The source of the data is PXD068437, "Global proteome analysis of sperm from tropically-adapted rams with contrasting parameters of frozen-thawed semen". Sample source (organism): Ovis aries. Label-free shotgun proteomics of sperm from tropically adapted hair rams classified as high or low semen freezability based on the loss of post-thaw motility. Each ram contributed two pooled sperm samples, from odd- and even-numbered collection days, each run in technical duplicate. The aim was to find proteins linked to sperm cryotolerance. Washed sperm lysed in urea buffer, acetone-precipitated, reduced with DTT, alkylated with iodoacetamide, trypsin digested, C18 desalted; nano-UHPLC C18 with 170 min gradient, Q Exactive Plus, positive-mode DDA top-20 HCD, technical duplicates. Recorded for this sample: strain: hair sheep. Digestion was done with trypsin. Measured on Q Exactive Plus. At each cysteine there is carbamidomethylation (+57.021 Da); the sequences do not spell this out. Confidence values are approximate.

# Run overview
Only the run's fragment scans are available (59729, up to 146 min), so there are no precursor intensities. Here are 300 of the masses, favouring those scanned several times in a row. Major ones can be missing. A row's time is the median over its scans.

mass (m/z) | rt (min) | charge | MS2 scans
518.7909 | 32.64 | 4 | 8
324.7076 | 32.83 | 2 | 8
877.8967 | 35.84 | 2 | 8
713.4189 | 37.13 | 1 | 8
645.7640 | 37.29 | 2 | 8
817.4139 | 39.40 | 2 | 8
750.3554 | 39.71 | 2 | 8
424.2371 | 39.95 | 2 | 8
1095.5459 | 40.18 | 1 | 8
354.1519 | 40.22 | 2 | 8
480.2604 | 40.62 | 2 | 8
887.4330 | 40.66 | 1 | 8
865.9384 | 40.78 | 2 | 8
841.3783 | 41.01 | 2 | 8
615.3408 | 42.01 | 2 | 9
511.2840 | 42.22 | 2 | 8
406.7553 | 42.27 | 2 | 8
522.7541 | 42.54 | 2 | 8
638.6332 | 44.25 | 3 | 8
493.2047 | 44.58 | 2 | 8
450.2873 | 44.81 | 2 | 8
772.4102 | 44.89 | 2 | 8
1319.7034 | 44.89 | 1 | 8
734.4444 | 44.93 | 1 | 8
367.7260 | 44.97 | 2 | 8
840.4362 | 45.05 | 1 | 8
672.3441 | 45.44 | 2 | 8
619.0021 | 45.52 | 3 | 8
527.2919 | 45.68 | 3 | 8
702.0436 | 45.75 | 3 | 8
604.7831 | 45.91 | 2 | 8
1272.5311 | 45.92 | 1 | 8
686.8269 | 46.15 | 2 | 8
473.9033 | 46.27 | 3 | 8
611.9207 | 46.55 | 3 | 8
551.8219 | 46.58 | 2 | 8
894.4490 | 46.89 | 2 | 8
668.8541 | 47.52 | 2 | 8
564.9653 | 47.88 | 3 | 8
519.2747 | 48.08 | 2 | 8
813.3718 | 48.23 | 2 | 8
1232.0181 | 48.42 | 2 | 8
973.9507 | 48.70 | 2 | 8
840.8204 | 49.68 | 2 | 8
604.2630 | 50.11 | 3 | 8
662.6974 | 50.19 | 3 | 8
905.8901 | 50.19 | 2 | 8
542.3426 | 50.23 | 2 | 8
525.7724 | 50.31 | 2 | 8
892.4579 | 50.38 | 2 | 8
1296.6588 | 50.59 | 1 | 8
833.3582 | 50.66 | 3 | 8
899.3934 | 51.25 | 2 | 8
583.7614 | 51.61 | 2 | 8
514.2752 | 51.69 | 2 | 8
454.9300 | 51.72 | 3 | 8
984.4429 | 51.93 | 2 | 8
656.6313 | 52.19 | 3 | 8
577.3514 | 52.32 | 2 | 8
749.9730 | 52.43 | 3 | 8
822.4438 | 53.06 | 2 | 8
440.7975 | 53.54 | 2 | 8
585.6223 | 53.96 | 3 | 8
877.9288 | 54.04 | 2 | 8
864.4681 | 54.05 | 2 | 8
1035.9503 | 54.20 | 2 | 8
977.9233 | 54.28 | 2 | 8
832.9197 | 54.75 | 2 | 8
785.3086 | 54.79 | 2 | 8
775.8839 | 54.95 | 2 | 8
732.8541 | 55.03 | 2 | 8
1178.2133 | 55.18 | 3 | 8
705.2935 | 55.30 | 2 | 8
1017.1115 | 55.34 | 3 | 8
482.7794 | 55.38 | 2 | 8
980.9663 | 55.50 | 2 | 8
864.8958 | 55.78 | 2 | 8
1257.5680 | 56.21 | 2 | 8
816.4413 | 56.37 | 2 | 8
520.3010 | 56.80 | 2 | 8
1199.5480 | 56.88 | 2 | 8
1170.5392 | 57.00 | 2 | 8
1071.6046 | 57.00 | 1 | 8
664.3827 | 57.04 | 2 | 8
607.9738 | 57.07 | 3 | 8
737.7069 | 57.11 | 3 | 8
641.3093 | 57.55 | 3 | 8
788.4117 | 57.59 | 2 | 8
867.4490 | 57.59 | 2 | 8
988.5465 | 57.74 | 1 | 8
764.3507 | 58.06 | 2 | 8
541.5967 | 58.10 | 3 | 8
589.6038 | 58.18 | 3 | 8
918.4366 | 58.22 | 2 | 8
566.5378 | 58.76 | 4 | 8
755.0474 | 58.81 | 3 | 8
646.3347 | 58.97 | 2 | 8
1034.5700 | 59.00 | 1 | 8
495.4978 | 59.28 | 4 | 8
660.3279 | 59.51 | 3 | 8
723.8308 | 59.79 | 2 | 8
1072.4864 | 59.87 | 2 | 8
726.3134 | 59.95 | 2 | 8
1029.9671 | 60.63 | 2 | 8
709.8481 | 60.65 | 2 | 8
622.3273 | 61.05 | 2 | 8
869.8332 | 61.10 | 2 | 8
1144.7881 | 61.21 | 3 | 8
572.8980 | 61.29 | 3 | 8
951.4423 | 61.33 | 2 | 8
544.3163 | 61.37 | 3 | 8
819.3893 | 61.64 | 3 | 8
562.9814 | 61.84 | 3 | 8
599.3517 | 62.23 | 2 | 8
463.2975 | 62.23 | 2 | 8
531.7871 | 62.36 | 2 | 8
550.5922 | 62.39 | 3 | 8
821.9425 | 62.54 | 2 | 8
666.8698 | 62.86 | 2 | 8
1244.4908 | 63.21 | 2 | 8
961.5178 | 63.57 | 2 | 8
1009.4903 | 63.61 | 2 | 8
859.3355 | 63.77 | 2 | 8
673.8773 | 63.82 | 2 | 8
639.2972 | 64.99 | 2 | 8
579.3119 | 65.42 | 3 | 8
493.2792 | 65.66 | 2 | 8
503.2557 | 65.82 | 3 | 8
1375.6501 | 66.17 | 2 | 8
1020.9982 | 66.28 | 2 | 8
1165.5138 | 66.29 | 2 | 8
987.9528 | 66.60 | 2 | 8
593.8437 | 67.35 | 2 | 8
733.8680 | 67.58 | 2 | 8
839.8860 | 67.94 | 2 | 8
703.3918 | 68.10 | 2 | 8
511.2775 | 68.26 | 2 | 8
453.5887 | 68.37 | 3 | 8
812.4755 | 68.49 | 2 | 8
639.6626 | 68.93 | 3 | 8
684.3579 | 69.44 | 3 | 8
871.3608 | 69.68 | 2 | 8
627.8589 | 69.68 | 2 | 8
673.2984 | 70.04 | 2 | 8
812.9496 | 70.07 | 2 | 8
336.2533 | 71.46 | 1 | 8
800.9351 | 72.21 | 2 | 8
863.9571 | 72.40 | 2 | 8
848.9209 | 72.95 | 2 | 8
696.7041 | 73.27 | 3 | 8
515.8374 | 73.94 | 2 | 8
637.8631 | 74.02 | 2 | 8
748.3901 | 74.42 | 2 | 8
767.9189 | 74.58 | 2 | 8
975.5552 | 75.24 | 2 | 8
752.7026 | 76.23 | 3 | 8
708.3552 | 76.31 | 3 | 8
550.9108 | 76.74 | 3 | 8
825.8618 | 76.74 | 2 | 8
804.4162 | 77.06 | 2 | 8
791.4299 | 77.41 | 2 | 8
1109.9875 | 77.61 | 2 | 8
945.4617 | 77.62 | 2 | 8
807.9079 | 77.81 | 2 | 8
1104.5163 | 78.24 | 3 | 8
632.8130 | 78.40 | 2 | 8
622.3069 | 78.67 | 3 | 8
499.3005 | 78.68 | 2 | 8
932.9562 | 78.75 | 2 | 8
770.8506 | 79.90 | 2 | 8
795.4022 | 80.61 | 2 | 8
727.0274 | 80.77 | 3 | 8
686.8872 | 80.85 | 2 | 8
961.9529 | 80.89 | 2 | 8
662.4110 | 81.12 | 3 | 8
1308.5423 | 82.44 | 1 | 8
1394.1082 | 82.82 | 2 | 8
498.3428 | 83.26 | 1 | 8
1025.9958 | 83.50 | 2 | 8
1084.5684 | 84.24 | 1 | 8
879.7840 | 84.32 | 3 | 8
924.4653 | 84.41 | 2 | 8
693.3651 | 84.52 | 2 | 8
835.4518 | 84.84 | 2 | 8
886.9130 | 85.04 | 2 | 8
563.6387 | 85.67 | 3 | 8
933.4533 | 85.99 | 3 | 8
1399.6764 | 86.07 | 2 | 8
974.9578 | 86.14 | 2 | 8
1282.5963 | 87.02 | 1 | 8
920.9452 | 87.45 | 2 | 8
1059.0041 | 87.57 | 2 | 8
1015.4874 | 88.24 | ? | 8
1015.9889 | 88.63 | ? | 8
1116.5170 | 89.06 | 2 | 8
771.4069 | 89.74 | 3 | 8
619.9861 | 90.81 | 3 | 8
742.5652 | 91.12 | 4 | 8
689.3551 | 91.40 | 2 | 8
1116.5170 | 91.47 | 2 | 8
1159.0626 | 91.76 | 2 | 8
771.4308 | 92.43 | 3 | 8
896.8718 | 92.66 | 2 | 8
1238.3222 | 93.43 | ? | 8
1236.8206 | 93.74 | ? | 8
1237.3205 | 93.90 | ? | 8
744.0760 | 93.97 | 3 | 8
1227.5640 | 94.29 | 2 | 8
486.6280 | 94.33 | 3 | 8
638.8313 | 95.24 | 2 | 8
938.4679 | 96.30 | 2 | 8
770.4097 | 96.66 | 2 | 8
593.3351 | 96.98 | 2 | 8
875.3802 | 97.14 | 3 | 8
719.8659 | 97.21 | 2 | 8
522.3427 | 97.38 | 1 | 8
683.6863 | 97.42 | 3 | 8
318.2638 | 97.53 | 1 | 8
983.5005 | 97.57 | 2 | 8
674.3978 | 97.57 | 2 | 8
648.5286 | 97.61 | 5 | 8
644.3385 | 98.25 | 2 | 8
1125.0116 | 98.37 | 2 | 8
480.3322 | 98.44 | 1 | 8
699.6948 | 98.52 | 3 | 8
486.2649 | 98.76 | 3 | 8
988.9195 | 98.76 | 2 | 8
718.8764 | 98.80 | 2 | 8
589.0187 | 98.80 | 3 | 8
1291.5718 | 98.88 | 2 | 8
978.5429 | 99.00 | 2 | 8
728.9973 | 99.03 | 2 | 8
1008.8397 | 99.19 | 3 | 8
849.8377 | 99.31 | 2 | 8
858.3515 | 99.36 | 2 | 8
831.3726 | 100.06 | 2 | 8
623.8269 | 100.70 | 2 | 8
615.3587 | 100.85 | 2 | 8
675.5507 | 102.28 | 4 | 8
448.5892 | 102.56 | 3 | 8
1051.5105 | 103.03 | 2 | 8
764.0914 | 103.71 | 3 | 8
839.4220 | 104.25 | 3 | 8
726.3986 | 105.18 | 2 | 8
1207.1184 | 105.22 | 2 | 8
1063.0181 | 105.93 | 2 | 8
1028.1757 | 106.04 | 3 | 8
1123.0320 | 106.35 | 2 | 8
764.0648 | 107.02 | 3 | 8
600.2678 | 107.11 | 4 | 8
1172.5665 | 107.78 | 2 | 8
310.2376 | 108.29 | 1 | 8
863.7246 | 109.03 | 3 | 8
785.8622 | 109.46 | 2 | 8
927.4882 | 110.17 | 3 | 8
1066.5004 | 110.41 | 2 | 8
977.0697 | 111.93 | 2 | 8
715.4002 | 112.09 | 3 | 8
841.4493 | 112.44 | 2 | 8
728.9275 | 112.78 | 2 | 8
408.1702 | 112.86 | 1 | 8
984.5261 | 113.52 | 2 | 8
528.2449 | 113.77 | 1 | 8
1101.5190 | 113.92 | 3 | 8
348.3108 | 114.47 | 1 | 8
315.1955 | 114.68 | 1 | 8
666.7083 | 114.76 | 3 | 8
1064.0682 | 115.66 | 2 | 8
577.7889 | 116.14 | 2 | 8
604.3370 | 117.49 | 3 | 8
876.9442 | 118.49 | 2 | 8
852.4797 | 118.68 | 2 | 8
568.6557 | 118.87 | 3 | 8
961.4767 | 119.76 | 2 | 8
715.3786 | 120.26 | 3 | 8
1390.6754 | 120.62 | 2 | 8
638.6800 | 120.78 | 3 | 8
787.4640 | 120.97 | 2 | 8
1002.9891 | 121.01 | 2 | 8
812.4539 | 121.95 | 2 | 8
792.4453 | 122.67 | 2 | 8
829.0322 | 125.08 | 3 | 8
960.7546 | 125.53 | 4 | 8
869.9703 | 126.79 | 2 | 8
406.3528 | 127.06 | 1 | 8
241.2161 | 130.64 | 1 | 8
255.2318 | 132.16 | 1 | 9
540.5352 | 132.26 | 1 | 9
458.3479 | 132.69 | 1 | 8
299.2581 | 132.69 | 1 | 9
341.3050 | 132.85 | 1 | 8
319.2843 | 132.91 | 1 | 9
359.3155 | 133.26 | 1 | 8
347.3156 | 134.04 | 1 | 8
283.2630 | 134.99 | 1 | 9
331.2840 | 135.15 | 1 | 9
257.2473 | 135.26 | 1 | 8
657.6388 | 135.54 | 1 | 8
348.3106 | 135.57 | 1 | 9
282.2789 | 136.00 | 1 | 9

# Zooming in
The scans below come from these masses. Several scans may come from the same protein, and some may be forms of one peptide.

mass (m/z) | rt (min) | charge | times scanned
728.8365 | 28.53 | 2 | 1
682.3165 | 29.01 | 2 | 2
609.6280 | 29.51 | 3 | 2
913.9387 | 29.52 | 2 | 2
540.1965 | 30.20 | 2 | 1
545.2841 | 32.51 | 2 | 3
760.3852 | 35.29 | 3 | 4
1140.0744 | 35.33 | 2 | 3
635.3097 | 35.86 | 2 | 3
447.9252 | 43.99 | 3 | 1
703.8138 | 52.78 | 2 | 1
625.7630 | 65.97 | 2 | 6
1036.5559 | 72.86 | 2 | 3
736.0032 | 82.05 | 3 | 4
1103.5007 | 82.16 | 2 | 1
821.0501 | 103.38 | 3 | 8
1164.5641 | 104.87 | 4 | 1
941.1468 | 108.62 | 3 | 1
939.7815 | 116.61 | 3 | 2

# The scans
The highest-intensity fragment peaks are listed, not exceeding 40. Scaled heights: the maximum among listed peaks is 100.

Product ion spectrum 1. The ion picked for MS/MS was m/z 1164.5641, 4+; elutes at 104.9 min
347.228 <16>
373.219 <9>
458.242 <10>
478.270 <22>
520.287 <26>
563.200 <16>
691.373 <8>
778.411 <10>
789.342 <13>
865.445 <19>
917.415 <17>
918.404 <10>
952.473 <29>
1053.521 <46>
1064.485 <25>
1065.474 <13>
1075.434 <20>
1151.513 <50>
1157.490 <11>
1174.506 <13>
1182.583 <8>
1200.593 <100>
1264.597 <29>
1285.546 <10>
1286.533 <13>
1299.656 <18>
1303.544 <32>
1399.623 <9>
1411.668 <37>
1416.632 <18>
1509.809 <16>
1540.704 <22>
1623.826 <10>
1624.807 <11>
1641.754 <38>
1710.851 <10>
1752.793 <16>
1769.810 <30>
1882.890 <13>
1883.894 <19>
Leading candidate: none found

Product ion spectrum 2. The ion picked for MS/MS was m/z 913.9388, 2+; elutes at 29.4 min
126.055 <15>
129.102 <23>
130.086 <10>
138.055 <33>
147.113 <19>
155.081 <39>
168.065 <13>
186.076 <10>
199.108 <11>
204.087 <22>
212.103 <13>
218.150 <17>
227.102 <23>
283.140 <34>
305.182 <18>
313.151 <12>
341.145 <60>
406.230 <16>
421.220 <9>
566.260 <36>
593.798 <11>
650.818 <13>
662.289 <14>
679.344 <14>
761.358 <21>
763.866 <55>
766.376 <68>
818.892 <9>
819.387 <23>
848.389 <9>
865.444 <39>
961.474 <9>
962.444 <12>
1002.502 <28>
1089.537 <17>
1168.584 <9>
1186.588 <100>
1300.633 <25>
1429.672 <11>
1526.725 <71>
Leading candidate: ATQPENPSHVSICTSAK
Probability: 99%
Next best: n/a
Protein: Uncharacterized protein (SPATA31F3, A0AC11DRZ3)
Annotated peaks:
mz,ion
147.113,y1
218.150,y2
305.182,y3
406.230,y4
566.260,y5
679.344,y6
766.376,y7
865.444,y8
1002.502,y9
1089.537,y10
1186.588,y11
593.798,y11++
1300.633,y12
650.818,y12++
1429.672,y13
1526.725,y14
763.866,y14++
129.102,y1-H2O
130.086,y1-NH3
1168.584,y11-H2O
818.892,y15-H2O++
819.387,y15-NH3++
155.081,b2-H2O
283.140,b3-H2O
199.108,internal-PE-CO
212.103,internal-NP
227.102,internal-PE
341.145,internal-PEN
421.220,internal-PSHV
662.289,internal-PENPSH

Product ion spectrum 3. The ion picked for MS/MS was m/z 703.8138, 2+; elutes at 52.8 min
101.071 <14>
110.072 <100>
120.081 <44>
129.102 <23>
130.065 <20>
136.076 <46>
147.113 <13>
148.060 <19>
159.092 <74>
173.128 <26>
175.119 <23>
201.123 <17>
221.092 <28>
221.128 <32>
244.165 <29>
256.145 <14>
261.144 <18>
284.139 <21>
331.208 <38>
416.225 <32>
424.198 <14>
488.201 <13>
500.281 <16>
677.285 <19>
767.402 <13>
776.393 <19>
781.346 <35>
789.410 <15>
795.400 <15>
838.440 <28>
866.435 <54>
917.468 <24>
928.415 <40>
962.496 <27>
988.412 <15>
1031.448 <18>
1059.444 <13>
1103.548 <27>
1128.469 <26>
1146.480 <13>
Leading candidate: RQCMEPWASLE
Probability: 90%
Next best: n/a
Protein: Uncharacterized protein (WFDC12, A0AC11E5N4)
Annotated peaks:
mz,ion
148.060,y1
261.144,y2
988.412,b7
1059.444,b8
1146.480,b9
1128.469,b9-H2O
1031.448,a8
101.071,immonium Q
159.092,immonium W

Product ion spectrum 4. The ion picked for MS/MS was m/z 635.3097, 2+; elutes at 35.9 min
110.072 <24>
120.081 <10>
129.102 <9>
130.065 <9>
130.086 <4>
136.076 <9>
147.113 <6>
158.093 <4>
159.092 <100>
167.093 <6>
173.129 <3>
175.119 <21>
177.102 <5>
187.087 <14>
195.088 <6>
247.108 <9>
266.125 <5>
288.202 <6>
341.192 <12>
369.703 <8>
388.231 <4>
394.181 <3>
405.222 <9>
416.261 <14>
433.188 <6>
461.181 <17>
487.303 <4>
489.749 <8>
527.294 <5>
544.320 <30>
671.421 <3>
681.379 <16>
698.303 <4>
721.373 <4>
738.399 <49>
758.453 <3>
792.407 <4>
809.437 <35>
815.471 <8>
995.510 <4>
Leading candidate: (-17.03)-QYWAGHQQLR
Probability: 99%
Next best: n/a
Protein: Uncharacterized protein (SPATA31F3, A0AC11DRZ3)
Annotated peaks:
mz,ion
175.119,y1
288.202,y2
416.261,y3
544.320,y4
681.379,y5
341.192,y5++
738.399,y6
369.703,y6++
809.437,y7
405.222,y7++
995.510,y8
461.181,b3
158.093,y1-NH3
527.294,y4-NH3
721.373,y6-NH3
792.407,y7-NH3
489.749,y8-NH3++
247.108,a2
433.188,a3
167.093,internal-GH-CO
195.088,internal-GH
266.125,internal-HQ
394.181,internal-HQQ
110.072,immonium H
136.076,immonium Y
159.092,immonium W

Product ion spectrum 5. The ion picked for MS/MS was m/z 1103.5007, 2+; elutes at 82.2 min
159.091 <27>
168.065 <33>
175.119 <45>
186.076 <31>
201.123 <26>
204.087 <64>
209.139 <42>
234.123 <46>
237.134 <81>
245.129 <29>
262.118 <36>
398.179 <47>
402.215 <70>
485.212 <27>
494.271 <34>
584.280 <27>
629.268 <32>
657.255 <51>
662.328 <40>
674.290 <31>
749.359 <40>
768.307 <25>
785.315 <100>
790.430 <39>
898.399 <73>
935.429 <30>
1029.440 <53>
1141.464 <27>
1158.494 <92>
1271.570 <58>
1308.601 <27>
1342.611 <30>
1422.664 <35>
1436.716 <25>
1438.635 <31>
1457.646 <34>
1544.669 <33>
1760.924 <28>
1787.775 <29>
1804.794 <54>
Leading candidate: NFEEHQLMEIADSPYHVF
Probability: 99%
Next best: n/a
Protein: Annexin (JEQ12_013049, A0A835ZK79)
Annotated peaks:
mz,ion
402.215,y3
662.328,y5
749.359,y6
935.429,y8
1308.601,y11
262.118,b2
657.255,b5
785.315,b6
898.399,b7
1029.440,b8
1158.494,b9
1271.570,b10
1342.611,b11
1457.646,b12
1544.669,b13
1804.794,b15
768.307,b6-NH3
1141.464,b9-NH3
1787.775,b15-NH3
234.123,a2
629.268,a5
209.139,internal-HV-CO
237.134,internal-HV
485.212,internal-SPYH

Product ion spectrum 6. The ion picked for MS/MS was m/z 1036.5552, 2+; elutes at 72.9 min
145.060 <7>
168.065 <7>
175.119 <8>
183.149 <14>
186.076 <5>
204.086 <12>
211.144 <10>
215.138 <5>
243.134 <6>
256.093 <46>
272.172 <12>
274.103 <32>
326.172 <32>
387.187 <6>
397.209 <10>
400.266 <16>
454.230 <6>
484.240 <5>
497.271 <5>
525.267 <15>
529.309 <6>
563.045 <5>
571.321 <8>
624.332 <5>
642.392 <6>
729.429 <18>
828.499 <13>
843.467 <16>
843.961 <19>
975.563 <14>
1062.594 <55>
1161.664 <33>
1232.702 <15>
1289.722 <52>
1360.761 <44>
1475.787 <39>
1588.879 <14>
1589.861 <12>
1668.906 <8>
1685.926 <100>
Leading candidate: GSELPLDAGAVSFVSLEKPR
Probability: 99%
Next best: n/a
Protein: Uncharacterized protein (SPATA31F3, A0AC11DRZ3)
Annotated peaks:
mz,ion
175.119,y1
272.172,y2
400.266,y3
529.309,y4
642.392,y5
729.429,y6
828.499,y7
975.563,y8
1062.594,y9
1161.664,y10
1232.702,y11
1289.722,y12
1360.761,y13
1475.787,y14
1588.879,y15
1685.926,y16
843.467,y16++
145.060,b2
274.103,b3
387.187,b4
484.240,b5
1668.906,y16-NH3
256.093,b3-H2O
183.149,internal-LP-CO
211.144,internal-LP
215.138,internal-EL-CO
243.134,internal-EL
326.172,internal-PLD
397.209,internal-PLDA
454.230,internal-PLDAG
525.267,internal-PLDAGA
843.961,y16++ iso1

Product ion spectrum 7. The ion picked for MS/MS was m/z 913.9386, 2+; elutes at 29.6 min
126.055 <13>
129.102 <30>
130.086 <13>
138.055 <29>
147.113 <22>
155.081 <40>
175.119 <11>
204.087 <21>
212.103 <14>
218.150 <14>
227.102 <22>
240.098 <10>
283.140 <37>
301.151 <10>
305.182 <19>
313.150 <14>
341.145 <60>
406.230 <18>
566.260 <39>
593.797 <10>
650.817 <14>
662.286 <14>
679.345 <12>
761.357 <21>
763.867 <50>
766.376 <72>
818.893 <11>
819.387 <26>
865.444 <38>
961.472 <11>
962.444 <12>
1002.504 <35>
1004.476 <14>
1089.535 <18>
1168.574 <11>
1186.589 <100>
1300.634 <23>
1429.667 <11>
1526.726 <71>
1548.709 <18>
Same precursor as scan 2 and at about the same time. The peaks in common include that scan's y10, y11, y11++, y12, y12++, y13, y14 and y14++.
Leading candidate: ATQPENPSHVSICTSAK
Probability: 99%
Next best: n/a
Protein: Uncharacterized protein (SPATA31F3, A0AC11DRZ3)
Annotated peaks:
mz,ion
147.113,y1
218.150,y2
305.182,y3
406.230,y4
566.260,y5
679.345,y6
766.376,y7
865.444,y8
1002.504,y9
1089.535,y10
1186.589,y11
593.797,y11++
1300.634,y12
650.817,y12++
1429.667,y13
1526.726,y14
763.867,y14++
301.151,b3
129.102,y1-H2O
130.086,y1-NH3
1168.574,y11-H2O
818.893,y15-H2O++
819.387,y15-NH3++
155.081,b2-H2O
283.140,b3-H2O
212.103,internal-NP
227.102,internal-PE
341.145,internal-PEN
662.286,internal-PENPSH

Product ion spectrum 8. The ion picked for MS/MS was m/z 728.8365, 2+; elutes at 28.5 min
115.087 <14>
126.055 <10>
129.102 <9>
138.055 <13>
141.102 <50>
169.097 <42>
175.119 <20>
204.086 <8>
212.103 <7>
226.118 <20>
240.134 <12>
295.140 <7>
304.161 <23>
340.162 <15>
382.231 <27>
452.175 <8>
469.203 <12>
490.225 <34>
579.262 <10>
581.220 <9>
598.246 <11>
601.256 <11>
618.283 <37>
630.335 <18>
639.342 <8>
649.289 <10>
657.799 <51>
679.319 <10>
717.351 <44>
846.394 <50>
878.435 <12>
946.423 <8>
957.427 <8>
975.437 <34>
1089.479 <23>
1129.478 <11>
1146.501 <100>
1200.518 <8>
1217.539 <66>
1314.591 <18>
Leading candidate: AAPAGNEEVQGEER
Probability: 99%
Next best: n/a
Protein: Cation channel sperm-associated protein subunit gamma (JEQ12_005264, A0A835ZTJ2)
Annotated peaks:
mz,ion
175.119,y1
304.161,y2
490.225,y4
618.283,y5
717.351,y6
846.394,y7
975.437,y8
1089.479,y9
1146.501,y10
1217.539,y11
1314.591,y12
657.799,y12++
240.134,b3
601.256,y5-NH3
957.427,y8-H2O
1129.478,y10-NH3
1200.518,y11-NH3
649.289,y12-NH3++
115.087,a2
141.102,internal-AP-CO
169.097,internal-AP
226.118,internal-PAG
340.162,internal-PAGN
469.203,internal-PAGNE
598.246,internal-PAGNEE

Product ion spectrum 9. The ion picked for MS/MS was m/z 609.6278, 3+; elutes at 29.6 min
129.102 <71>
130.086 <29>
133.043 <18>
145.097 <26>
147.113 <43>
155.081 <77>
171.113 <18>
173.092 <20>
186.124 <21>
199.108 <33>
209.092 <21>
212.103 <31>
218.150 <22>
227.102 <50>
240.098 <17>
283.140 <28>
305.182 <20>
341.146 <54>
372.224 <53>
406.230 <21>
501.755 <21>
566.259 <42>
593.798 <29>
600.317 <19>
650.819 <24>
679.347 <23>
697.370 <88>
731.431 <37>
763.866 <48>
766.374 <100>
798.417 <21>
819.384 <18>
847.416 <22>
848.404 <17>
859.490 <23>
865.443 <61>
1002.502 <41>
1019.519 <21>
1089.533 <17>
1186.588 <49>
The same neutral mass as scan 7, in a different charge state and at about the same time. Recurring here: that scan's y7, y8, y9, y10, y11, y11++, y12++ and y14++.
Leading candidate: ATQPENPSHVSICTSAK
Probability: 99%
Next best: n/a
Protein: Uncharacterized protein (SPATA31F3, A0AC11DRZ3)
Annotated peaks:
mz,ion
147.113,y1
218.150,y2
305.182,y3
406.230,y4
566.259,y5
679.347,y6
766.374,y7
865.443,y8
1002.502,y9
501.755,y9++
1089.533,y10
1186.588,y11
593.798,y11++
650.819,y12++
763.866,y14++
173.092,b2
129.102,y1-H2O
130.086,y1-NH3
819.384,y15-NH3++
155.081,b2-H2O
283.140,b3-H2O
145.097,a2
199.108,internal-PE-CO
209.092,internal-PE-H2O
212.103,internal-NP
227.102,internal-PE
341.146,internal-PEN
133.043,immonium C(cam)

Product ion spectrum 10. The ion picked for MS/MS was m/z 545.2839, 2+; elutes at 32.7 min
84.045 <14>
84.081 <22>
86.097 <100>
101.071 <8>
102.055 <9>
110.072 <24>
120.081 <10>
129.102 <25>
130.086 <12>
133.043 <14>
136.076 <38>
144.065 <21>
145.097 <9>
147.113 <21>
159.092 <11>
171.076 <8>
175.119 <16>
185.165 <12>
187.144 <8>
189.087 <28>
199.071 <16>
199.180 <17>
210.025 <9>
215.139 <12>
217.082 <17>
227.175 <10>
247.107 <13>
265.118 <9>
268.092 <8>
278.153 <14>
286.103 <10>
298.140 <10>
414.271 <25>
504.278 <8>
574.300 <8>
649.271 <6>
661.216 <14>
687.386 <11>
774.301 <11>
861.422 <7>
Leading candidate: DTSVICPGIK
Probability: 99%
Next best: n/a
Protein: Annexin (JEQ12_013049, A0A835ZK79)
Annotated peaks:
mz,ion
147.113,y1
414.271,y4
574.300,y5
687.386,y6
217.082,b2
129.102,y1-H2O
130.086,y1-NH3
199.071,b2-H2O
286.103,b3-H2O
189.087,a2
84.081,immonium K-NH3
86.097,immonium L/I
133.043,immonium C(cam)

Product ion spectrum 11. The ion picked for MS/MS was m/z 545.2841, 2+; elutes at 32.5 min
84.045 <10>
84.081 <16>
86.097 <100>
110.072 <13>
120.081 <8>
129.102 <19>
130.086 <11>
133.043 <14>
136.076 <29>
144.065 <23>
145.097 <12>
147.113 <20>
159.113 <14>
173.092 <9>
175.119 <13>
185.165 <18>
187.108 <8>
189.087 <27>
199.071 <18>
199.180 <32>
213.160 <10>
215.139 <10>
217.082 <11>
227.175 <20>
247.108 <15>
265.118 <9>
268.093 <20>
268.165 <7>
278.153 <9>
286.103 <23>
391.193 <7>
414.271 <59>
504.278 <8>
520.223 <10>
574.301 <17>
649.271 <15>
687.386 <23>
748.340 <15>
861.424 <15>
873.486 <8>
The same precursor as scan 10 and at about the same time. Recurring here: that scan's b2, y1, y4, y5 and y6.
Leading candidate: DTSVICPGIK
Probability: 99%
Next best: n/a
Protein: Annexin (JEQ12_013049, A0A835ZK79)
Annotated peaks:
mz,ion
147.113,y1
414.271,y4
574.301,y5
687.386,y6
873.486,y8
217.082,b2
129.102,y1-H2O
130.086,y1-NH3
199.071,b2-H2O
286.103,b3-H2O
189.087,a2
159.113,internal-SV-CO
185.165,internal-VI-CO
187.108,internal-SV
213.160,internal-VI
268.165,internal-PGI
84.081,immonium K-NH3
86.097,immonium L/I
133.043,immonium C(cam)

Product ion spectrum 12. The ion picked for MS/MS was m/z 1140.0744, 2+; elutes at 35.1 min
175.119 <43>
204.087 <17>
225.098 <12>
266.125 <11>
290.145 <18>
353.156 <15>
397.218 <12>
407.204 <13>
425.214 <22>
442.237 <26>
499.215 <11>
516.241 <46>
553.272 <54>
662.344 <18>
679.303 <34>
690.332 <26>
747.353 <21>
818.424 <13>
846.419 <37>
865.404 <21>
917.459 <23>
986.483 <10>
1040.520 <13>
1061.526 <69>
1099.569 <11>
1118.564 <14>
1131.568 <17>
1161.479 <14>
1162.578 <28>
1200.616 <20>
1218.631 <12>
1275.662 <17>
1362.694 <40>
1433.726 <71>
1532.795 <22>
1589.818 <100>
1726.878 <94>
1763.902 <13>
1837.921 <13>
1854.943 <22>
Leading candidate: TVSHQHGVASLTPVSVYPEDR
Probability: 99%
Next best: n/a
Protein: Aquaporin 7 (AQP7, A0AC11BAW4)
Annotated peaks:
mz,ion
175.119,y1
290.145,y2
516.241,y4
679.303,y5
865.404,y7
1061.526,y9
1162.578,y10
1275.662,y11
1362.694,y12
1433.726,y13
1532.795,y14
1589.818,y15
1726.878,y16
1854.943,y17
425.214,b4
553.272,b5
690.332,b6
747.353,b7
846.419,b8
917.459,b9
1218.631,b12
1763.902,b17
499.215,y4-NH3
1837.921,y17-NH3
407.204,b4-H2O
986.483,b10-H2O
1099.569,b11-H2O
1200.616,b12-H2O
397.218,a4
818.424,a8
1131.568,precursor-NH3++
225.098,internal-SH
266.125,internal-HQ
353.156,internal-SHQ

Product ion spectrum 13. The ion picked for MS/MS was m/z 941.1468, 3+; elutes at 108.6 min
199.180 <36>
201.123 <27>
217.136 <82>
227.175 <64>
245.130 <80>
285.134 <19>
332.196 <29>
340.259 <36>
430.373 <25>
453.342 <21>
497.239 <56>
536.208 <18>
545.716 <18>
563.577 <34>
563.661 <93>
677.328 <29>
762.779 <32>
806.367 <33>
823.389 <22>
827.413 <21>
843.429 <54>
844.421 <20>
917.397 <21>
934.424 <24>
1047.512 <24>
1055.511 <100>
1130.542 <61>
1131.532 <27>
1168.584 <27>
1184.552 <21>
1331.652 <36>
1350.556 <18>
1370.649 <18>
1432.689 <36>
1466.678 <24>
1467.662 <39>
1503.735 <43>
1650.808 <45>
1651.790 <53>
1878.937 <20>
Leading candidate: LMVTGPTATANIFATYLPDHMTLWR as its M+1 isotope
Probability: 90%
Next best: n/a
Protein: Aquaporin 7 (AQP7, A0AC11BAW4)
Annotated peaks:
mz,ion
843.429,y6
1055.511,y8
1168.584,y9
1331.652,y10
1432.689,y11
1503.735,y12
1650.808,y13
245.130,b2
217.136,a2
332.196,internal-IFA

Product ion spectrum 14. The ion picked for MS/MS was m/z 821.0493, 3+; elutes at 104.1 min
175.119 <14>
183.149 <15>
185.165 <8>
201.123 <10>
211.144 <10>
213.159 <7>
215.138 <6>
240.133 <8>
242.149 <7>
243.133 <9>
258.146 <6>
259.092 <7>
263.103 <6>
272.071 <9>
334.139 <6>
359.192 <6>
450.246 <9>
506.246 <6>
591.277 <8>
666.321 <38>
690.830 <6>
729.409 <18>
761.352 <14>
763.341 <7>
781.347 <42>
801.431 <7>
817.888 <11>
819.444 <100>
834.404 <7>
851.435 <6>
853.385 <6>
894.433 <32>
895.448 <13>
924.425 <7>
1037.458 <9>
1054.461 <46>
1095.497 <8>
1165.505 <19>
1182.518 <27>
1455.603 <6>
Leading candidate: LEKEEGFFDALQCLDSEFQR
Probability: 90%
Next best: n/a
Protein: Uncharacterized protein (SPATA31F3, A0AC11DRZ3)
Annotated peaks:
mz,ion
175.119,y1
450.246,y3
666.321,y5
781.347,y6
894.433,y7
1054.461,y8
1182.518,y9
243.133,b2
1095.497,b9
763.341,y6-H2O
1165.505,y9-NH3
1037.458,y17-NH3++
215.138,a2
240.133,internal-EK-H2O
242.149,internal-LQ
258.146,internal-EK
259.092,internal-EE
263.103,internal-FD
334.139,internal-EGF

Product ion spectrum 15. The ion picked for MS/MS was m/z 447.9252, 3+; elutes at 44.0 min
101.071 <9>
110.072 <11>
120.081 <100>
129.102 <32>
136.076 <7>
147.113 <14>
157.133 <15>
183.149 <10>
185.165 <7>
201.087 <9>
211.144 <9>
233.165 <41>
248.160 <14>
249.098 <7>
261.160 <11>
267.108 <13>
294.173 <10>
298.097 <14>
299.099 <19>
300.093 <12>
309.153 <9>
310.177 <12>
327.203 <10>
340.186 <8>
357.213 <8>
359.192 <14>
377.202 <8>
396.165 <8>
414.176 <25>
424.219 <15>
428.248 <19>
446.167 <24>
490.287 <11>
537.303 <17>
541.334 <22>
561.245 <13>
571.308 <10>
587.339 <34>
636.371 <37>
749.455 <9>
Leading candidate: ALKDIVDPLETK
Probability: 99%
Next best: n/a
Protein: Annexin (JEQ12_013049, A0A835ZK79)
Annotated peaks:
mz,ion
147.113,y1
248.160,y2
377.202,y3
490.287,y4
587.339,y5
294.173,y5++
428.248,b4
541.334,b5
129.102,y1-H2O
359.192,y3-H2O
157.133,a2
340.186,internal-PLE
357.213,internal-LKD

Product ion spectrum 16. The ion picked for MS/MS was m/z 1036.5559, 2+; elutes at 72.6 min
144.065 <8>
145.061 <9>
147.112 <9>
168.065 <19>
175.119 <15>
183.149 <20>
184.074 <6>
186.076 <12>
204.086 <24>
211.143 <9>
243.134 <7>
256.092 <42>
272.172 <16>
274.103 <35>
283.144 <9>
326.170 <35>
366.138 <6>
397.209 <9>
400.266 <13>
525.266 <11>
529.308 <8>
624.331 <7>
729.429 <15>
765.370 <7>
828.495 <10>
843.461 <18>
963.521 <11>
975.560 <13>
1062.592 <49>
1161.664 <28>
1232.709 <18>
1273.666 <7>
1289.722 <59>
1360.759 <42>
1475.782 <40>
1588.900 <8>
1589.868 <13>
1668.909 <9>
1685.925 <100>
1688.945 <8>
Same precursor as scan 6 and at about the same time. The peaks in common include that scan's y9, y10, y11, y12, y13, y14, y16 and y16++.
Leading candidate: GSELPLDAGAVSFVSLEKPR
Probability: 99%
Next best: n/a
Protein: Uncharacterized protein (SPATA31F3, A0AC11DRZ3)
Annotated peaks:
mz,ion
175.119,y1
272.172,y2
400.266,y3
529.308,y4
729.429,y6
828.495,y7
975.560,y8
1062.592,y9
1161.664,y10
1232.709,y11
1289.722,y12
1360.759,y13
1475.782,y14
1685.925,y16
843.461,y16++
145.061,b2
274.103,b3
1668.909,y16-NH3
256.092,b3-H2O
765.370,b8-H2O
183.149,internal-LP-CO
211.143,internal-LP
243.134,internal-EL
326.170,internal-PLD
397.209,internal-PLDA
525.266,internal-PLDAGA

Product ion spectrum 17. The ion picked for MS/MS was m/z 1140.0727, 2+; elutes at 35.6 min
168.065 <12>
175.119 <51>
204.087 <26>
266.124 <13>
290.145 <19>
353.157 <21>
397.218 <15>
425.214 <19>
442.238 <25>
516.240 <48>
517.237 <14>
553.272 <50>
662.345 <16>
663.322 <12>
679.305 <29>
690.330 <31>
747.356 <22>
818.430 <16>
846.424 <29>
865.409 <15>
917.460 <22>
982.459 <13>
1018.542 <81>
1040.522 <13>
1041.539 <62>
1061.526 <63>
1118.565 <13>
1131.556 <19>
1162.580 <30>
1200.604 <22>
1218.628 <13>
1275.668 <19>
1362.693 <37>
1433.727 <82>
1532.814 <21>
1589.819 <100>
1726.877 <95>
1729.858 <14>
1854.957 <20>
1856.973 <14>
The same precursor as scan 12 and at about the same time. The peaks in common include scan 12's y10, y11, y12, y13, y14, y15, y16 and y17.
Leading candidate: TVSHQHGVASLTPVSVYPEDR
Probability: 99%
Next best: n/a
Protein: Aquaporin 7 (AQP7, A0AC11BAW4)
Annotated peaks:
mz,ion
175.119,y1
290.145,y2
516.240,y4
679.305,y5
865.409,y7
1061.526,y9
1162.580,y10
1275.668,y11
1362.693,y12
1433.727,y13
1532.814,y14
1589.819,y15
1726.877,y16
1854.957,y17
425.214,b4
553.272,b5
690.330,b6
747.356,b7
846.424,b8
917.460,b9
1218.628,b12
1200.604,b12-H2O
397.218,a4
818.430,a8
1131.556,precursor-NH3++
266.124,internal-HQ
353.157,internal-SHQ

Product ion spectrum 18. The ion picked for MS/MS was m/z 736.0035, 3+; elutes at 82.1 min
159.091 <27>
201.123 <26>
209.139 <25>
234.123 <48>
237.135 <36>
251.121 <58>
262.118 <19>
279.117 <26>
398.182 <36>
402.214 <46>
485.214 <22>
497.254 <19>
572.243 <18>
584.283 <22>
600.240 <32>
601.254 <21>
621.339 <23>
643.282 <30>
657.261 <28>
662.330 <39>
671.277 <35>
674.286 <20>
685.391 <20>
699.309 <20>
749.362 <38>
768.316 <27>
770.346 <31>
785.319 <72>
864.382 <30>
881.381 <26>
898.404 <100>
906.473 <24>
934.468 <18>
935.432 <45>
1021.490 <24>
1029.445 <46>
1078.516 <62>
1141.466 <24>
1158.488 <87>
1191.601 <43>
Same neutral mass as scan 5, in a different charge state and at about the same time. The peaks in common include scan 5's b6, b7, b8, b9, y3, y5, y6 and y8.
Leading candidate: NFEEHQLMEIADSPYHVF
Probability: 99%
Next best: n/a
Protein: Annexin (JEQ12_013049, A0A835ZK79)
Annotated peaks:
mz,ion
402.214,y3
662.330,y5
749.362,y6
864.382,y7
935.432,y8
262.118,b2
657.261,b5
785.319,b6
898.404,b7
1029.445,b8
1158.488,b9
881.381,b7-NH3
1141.466,b9-NH3
234.123,a2
209.139,internal-HV-CO
237.135,internal-HV
398.182,internal-PYH
485.214,internal-SPYH
497.254,internal-PYHV

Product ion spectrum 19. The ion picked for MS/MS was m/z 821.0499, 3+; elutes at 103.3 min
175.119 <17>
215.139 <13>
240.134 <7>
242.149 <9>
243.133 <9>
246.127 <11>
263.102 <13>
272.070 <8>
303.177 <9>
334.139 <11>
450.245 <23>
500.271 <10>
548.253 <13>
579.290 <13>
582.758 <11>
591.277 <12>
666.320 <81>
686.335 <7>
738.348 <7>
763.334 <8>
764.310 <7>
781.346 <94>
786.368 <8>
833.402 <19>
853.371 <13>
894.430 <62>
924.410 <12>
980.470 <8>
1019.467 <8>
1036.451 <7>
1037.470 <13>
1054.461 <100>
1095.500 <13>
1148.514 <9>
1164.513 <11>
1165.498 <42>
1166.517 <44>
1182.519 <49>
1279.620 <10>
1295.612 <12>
The same precursor as scan 14. Shared peaks include scan 14's b9, y1, y3, y5, y6, y7, y8 and y9.
Leading candidate: LEKEEGFFDALQCLDSEFQR
Probability: 99%
Next best: n/a
Protein: Uncharacterized protein (SPATA31F3, A0AC11DRZ3)
Annotated peaks:
mz,ion
175.119,y1
303.177,y2
450.245,y3
579.290,y4
666.320,y5
781.346,y6
894.430,y7
1054.461,y8
1182.519,y9
1295.612,y10
243.133,b2
500.271,b4
686.335,b6
833.402,b7
980.470,b8
1095.500,b9
548.253,b9++
1279.620,b11
763.334,y6-H2O
1036.451,y8-H2O
1164.513,y9-H2O
1165.498,y9-NH3
582.758,y9-H2O++
1148.514,b10-H2O
215.139,a2
242.149,internal-LQ
263.102,internal-FD
334.139,internal-EGF

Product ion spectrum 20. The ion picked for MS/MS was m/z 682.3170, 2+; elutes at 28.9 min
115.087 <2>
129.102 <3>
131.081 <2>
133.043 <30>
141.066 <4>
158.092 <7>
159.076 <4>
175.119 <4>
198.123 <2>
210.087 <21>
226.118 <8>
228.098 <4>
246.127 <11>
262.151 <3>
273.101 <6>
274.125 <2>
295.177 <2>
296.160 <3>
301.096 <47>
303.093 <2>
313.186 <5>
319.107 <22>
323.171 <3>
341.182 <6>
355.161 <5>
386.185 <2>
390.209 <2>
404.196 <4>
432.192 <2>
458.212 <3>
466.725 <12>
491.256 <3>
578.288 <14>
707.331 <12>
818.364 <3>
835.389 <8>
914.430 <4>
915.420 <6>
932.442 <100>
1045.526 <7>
Leading candidate: GTCLPQESTQSR
Probability: 99%
Next best: n/a
Protein: Uncharacterized protein (SPATA31F3, A0AC11DRZ3)
Annotated peaks:
mz,ion
175.119,y1
262.151,y2
390.209,y3
491.256,y4
578.288,y5
707.331,y6
835.389,y7
932.442,y8
466.725,y8++
1045.526,y9
159.076,b2
319.107,b3
432.192,b4
158.092,y1-NH3
818.364,y7-NH3
914.430,y8-H2O
915.420,y8-NH3
458.212,y8-NH3++
141.066,b2-H2O
301.096,b3-H2O
131.081,a2
404.196,a4
198.123,internal-PQ-CO
226.118,internal-PQ
355.161,internal-PQE
133.043,immonium C(cam)

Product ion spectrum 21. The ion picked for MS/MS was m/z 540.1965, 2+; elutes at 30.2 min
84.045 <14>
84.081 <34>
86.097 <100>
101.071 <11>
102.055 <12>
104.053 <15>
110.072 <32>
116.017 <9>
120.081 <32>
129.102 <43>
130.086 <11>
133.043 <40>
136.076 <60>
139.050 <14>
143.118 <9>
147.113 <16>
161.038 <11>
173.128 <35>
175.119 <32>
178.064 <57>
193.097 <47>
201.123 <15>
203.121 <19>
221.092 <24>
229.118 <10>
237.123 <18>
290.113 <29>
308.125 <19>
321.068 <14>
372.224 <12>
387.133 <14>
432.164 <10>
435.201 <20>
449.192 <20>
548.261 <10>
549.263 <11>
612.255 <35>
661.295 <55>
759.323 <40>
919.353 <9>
Leading candidate: CCFYNCR
Probability: 99%
Next best: n/a
Protein: Uncharacterized protein (WFDC12, A0AC11E5N4)
Annotated peaks:
mz,ion
175.119,y1
449.192,y3
612.255,y4
759.323,y5
919.353,y6
321.068,b2
432.164,y3-NH3
133.043,a1
120.081,immonium F
136.076,immonium Y

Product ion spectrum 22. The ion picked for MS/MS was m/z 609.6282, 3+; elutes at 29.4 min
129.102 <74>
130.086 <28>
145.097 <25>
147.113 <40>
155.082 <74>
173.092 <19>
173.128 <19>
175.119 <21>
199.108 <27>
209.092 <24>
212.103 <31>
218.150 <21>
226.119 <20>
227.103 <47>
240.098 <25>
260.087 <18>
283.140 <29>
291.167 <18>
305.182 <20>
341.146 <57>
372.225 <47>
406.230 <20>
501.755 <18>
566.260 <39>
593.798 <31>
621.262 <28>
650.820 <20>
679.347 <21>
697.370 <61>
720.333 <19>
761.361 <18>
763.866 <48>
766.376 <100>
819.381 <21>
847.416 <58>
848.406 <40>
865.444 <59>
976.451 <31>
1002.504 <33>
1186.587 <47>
Same neutral mass as scan 7, at another charge and at about the same time. The peaks in common include scan 7's y6, y7, y8, y9, y11, y11++, y12++ and y14++.
Leading candidate: ATQPENPSHVSICTSAK
Probability: 99%
Next best: n/a
Protein: Uncharacterized protein (SPATA31F3, A0AC11DRZ3)
Annotated peaks:
mz,ion
147.113,y1
218.150,y2
305.182,y3
406.230,y4
566.260,y5
679.347,y6
766.376,y7
865.444,y8
1002.504,y9
501.755,y9++
1186.587,y11
593.798,y11++
650.820,y12++
763.866,y14++
173.092,b2
129.102,y1-H2O
130.086,y1-NH3
819.381,y15-NH3++
155.082,b2-H2O
283.140,b3-H2O
720.333,b7-H2O
145.097,a2
199.108,internal-PE-CO
209.092,internal-PE-H2O
212.103,internal-NP
226.119,internal-QP
227.103,internal-PE
341.146,internal-PEN

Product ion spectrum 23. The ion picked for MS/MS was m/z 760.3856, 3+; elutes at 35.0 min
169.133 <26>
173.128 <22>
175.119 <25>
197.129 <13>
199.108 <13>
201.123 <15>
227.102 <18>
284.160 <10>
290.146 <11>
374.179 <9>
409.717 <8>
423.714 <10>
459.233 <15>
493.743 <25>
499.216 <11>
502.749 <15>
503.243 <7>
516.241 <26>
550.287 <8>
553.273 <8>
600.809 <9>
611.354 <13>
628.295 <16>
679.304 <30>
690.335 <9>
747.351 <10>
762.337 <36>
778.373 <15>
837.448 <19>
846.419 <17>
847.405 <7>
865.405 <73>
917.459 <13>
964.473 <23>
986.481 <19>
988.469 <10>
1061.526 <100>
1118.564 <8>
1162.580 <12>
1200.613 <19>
Same neutral mass as scan 12, in a different charge state and at about the same time. Recurring here: scan 12's b9, y1, y2, y4, y5, y7, y9 and y10.
Leading candidate: TVSHQHGVASLTPVSVYPEDR
Probability: 99%
Next best: n/a
Protein: Aquaporin 7 (AQP7, A0AC11BAW4)
Annotated peaks:
mz,ion
175.119,y1
290.146,y2
516.241,y4
679.304,y5
778.373,y6
865.405,y7
964.473,y8
1061.526,y9
1162.580,y10
201.123,b2
553.273,b5
690.335,b6
747.351,b7
374.179,b7++
846.419,b8
423.714,b8++
917.459,b9
459.233,b9++
502.749,b10++
499.216,y4-NH3
986.481,b10-H2O
493.743,b10-H2O++
550.287,b11-H2O++
1200.613,b12-H2O
600.809,b12-H2O++
173.128,a2
169.133,internal-PV-CO
197.129,internal-PV
199.108,internal-TP
227.102,internal-PE
284.160,internal-PVS

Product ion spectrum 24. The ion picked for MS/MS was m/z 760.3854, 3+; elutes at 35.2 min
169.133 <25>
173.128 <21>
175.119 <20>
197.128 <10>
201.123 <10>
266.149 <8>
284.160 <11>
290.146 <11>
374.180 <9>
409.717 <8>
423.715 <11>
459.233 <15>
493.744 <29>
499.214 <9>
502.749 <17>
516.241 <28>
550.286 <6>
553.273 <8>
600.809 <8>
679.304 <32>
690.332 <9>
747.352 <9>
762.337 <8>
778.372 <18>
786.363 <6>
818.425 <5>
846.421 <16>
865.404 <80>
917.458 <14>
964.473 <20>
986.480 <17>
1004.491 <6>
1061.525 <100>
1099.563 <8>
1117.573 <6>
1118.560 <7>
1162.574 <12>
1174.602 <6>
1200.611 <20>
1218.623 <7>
Same neutral mass as scan 12, at another charge and at about the same time. Shared peaks include that scan's b12, y1, y2, y4, y5, y7, y9 and y10.
Leading candidate: TVSHQHGVASLTPVSVYPEDR
Probability: 99%
Next best: n/a
Protein: Aquaporin 7 (AQP7, A0AC11BAW4)
Annotated peaks:
mz,ion
175.119,y1
290.146,y2
516.241,y4
679.304,y5
778.372,y6
865.404,y7
964.473,y8
1061.525,y9
1162.574,y10
201.123,b2
553.273,b5
690.332,b6
747.352,b7
374.180,b7++
846.421,b8
423.715,b8++
917.458,b9
459.233,b9++
1004.491,b10
502.749,b10++
1117.573,b11
1218.623,b12
499.214,y4-NH3
986.480,b10-H2O
493.744,b10-H2O++
1099.563,b11-H2O
550.286,b11-H2O++
1200.611,b12-H2O
600.809,b12-H2O++
173.128,a2
818.425,a8
169.133,internal-PV-CO
197.128,internal-PV
266.149,internal-PVS-H2O
284.160,internal-PVS

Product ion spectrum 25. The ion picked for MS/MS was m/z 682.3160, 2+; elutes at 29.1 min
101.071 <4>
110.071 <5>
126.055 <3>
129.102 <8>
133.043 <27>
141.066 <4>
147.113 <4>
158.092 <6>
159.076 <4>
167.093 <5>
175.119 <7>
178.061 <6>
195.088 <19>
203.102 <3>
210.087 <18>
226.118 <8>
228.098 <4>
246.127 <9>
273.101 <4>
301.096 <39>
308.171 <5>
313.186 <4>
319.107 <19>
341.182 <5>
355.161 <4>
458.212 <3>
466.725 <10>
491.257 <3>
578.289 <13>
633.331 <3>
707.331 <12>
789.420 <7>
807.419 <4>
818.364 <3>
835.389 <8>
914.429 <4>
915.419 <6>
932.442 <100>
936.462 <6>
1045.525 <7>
Same precursor as scan 20 and at about the same time. The peaks in common include scan 20's y1, y4, y5, y6, y7, y8, y8++ and y9.
Leading candidate: GTCLPQESTQSR
Probability: 99%
Next best: n/a
Protein: Uncharacterized protein (SPATA31F3, A0AC11DRZ3)
Annotated peaks:
mz,ion
175.119,y1
491.257,y4
578.289,y5
707.331,y6
835.389,y7
932.442,y8
466.725,y8++
1045.525,y9
159.076,b2
319.107,b3
158.092,y1-NH3
818.364,y7-NH3
914.429,y8-H2O
915.419,y8-NH3
458.212,y8-NH3++
141.066,b2-H2O
301.096,b3-H2O
226.118,internal-PQ
355.161,internal-PQE
101.071,immonium Q
133.043,immonium C(cam)

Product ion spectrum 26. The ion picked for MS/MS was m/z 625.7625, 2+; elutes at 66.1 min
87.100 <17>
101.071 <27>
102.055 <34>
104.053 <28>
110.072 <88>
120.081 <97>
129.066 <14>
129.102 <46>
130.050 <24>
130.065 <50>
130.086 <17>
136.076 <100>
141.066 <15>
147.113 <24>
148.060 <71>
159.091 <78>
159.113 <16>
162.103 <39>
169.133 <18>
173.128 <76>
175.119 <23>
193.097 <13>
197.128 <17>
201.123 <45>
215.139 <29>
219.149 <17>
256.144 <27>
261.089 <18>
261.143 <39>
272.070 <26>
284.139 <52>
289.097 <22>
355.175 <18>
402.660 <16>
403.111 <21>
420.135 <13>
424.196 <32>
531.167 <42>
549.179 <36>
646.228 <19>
Leading candidate: QCMEPWASLE
Probability: 99%
Next best: n/a
Protein: Uncharacterized protein (WFDC12, A0AC11E5N4)
Annotated peaks:
mz,ion
148.060,y1
261.143,y2
289.097,b2
420.135,b3
549.179,b4
646.228,b5
130.050,y1-H2O
272.070,b2-NH3
403.111,b3-NH3
531.167,b4-H2O
101.071,a1
355.175,internal-PWA
102.055,immonium E
104.053,immonium M
159.091,immonium W

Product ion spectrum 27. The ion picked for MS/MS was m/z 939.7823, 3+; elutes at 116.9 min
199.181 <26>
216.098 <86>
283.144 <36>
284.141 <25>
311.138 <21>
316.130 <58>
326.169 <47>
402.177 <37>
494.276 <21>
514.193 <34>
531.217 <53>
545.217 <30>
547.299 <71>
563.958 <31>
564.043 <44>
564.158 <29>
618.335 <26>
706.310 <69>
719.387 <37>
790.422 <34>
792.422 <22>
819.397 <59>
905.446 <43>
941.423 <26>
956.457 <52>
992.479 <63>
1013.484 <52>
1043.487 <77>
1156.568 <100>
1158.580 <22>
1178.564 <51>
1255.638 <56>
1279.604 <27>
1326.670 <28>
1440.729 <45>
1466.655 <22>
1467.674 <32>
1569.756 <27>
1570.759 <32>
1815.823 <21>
Leading candidate: unknown

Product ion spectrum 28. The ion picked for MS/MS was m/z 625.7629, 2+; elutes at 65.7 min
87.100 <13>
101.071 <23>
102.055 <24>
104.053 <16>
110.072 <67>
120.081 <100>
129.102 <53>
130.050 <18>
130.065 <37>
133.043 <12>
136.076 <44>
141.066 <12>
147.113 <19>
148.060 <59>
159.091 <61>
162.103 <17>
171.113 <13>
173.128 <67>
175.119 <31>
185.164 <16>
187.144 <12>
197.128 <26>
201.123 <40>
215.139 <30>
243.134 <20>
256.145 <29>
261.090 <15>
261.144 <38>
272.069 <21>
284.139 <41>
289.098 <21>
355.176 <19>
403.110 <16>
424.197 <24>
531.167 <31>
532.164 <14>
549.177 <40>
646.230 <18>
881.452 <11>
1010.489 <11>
The same precursor as scan 26 and at about the same time. The peaks in common include that scan's b2, b4, b5, y1 and y2.
Leading candidate: QCMEPWASLE
Probability: 99%
Next best: n/a
Protein: Uncharacterized protein (WFDC12, A0AC11E5N4)
Annotated peaks:
mz,ion
148.060,y1
261.144,y2
289.098,b2
549.177,b4
646.230,b5
130.050,y1-H2O
243.134,y2-H2O
272.069,b2-NH3
403.110,b3-NH3
531.167,b4-H2O
101.071,a1
355.176,internal-PWA
102.055,immonium E
104.053,immonium M
133.043,immonium C(cam)
159.091,immonium W

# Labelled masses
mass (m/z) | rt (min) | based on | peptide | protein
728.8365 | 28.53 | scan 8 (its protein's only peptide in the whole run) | AAPAGNEEVQGEER | Cation channel sperm-associated protein subunit gamma (A0A835ZTJ2) (rests on one peptide)
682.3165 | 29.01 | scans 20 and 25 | GTCLPQESTQSR | SPATA31F3
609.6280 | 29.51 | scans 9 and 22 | ATQPENPSHVSICTSAK | SPATA31F3
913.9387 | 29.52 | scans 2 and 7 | ATQPENPSHVSICTSAK | SPATA31F3
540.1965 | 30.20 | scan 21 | CCFYNCR | WFDC12
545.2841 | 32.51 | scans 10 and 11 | DTSVICPGIK | Annexin (A0A835ZK79)
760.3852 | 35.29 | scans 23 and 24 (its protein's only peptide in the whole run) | TVSHQHGVASLTPVSVYPEDR | AQP7 (rests on one peptide)
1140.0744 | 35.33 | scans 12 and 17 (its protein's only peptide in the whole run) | TVSHQHGVASLTPVSVYPEDR | AQP7 (rests on one peptide)
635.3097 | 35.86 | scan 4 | (-17.03)-QYWAGHQQLR | SPATA31F3
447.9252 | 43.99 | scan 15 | ALKDIVDPLETK | Annexin (A0A835ZK79)
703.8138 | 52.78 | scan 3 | RQCMEPWASLE | WFDC12
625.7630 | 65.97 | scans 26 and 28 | QCMEPWASLE | WFDC12
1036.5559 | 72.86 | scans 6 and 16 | GSELPLDAGAVSFVSLEKPR | SPATA31F3
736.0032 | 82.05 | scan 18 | NFEEHQLMEIADSPYHVF | Annexin (A0A835ZK79)
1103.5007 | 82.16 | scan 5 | NFEEHQLMEIADSPYHVF | Annexin (A0A835ZK79)
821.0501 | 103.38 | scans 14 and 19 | LEKEEGFFDALQCLDSEFQR | SPATA31F3
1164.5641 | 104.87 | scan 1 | not assigned | -
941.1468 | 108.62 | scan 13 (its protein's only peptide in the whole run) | LMVTGPTATANIFATYLPDHMTLWR as its M+1 isotope | AQP7 (rests on one peptide)
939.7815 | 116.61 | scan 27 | not assigned | -

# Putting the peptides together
- Scans 2, 4, 6, 7, 9, 14, 16, 19, 20, 22 and 25: 5 peptides of Uncharacterized protein (SPATA31F3, A0AC11DRZ3). These scans cover residues 212-221, 226-245, 328-347 and 374-402 of its 415 residues.
- Scans 3, 21, 26 and 28: 3 peptides of Uncharacterized protein (WFDC12, A0AC11E5N4). These scans cover residues 193-210 of its 210 residues.
- Scans 5, 10, 11, 15 and 18: 3 peptides of Annexin (JEQ12_013049, A0A835ZK79). These scans cover residues 225-242, 250-261 and 318-327 of its 901 residues.
- Scans 12, 13, 17, 23 and 24: 2 peptides of Aquaporin 7 (AQP7, A0AC11BAW4). These scans cover residues 185-209 and 342-362 of its 369 residues.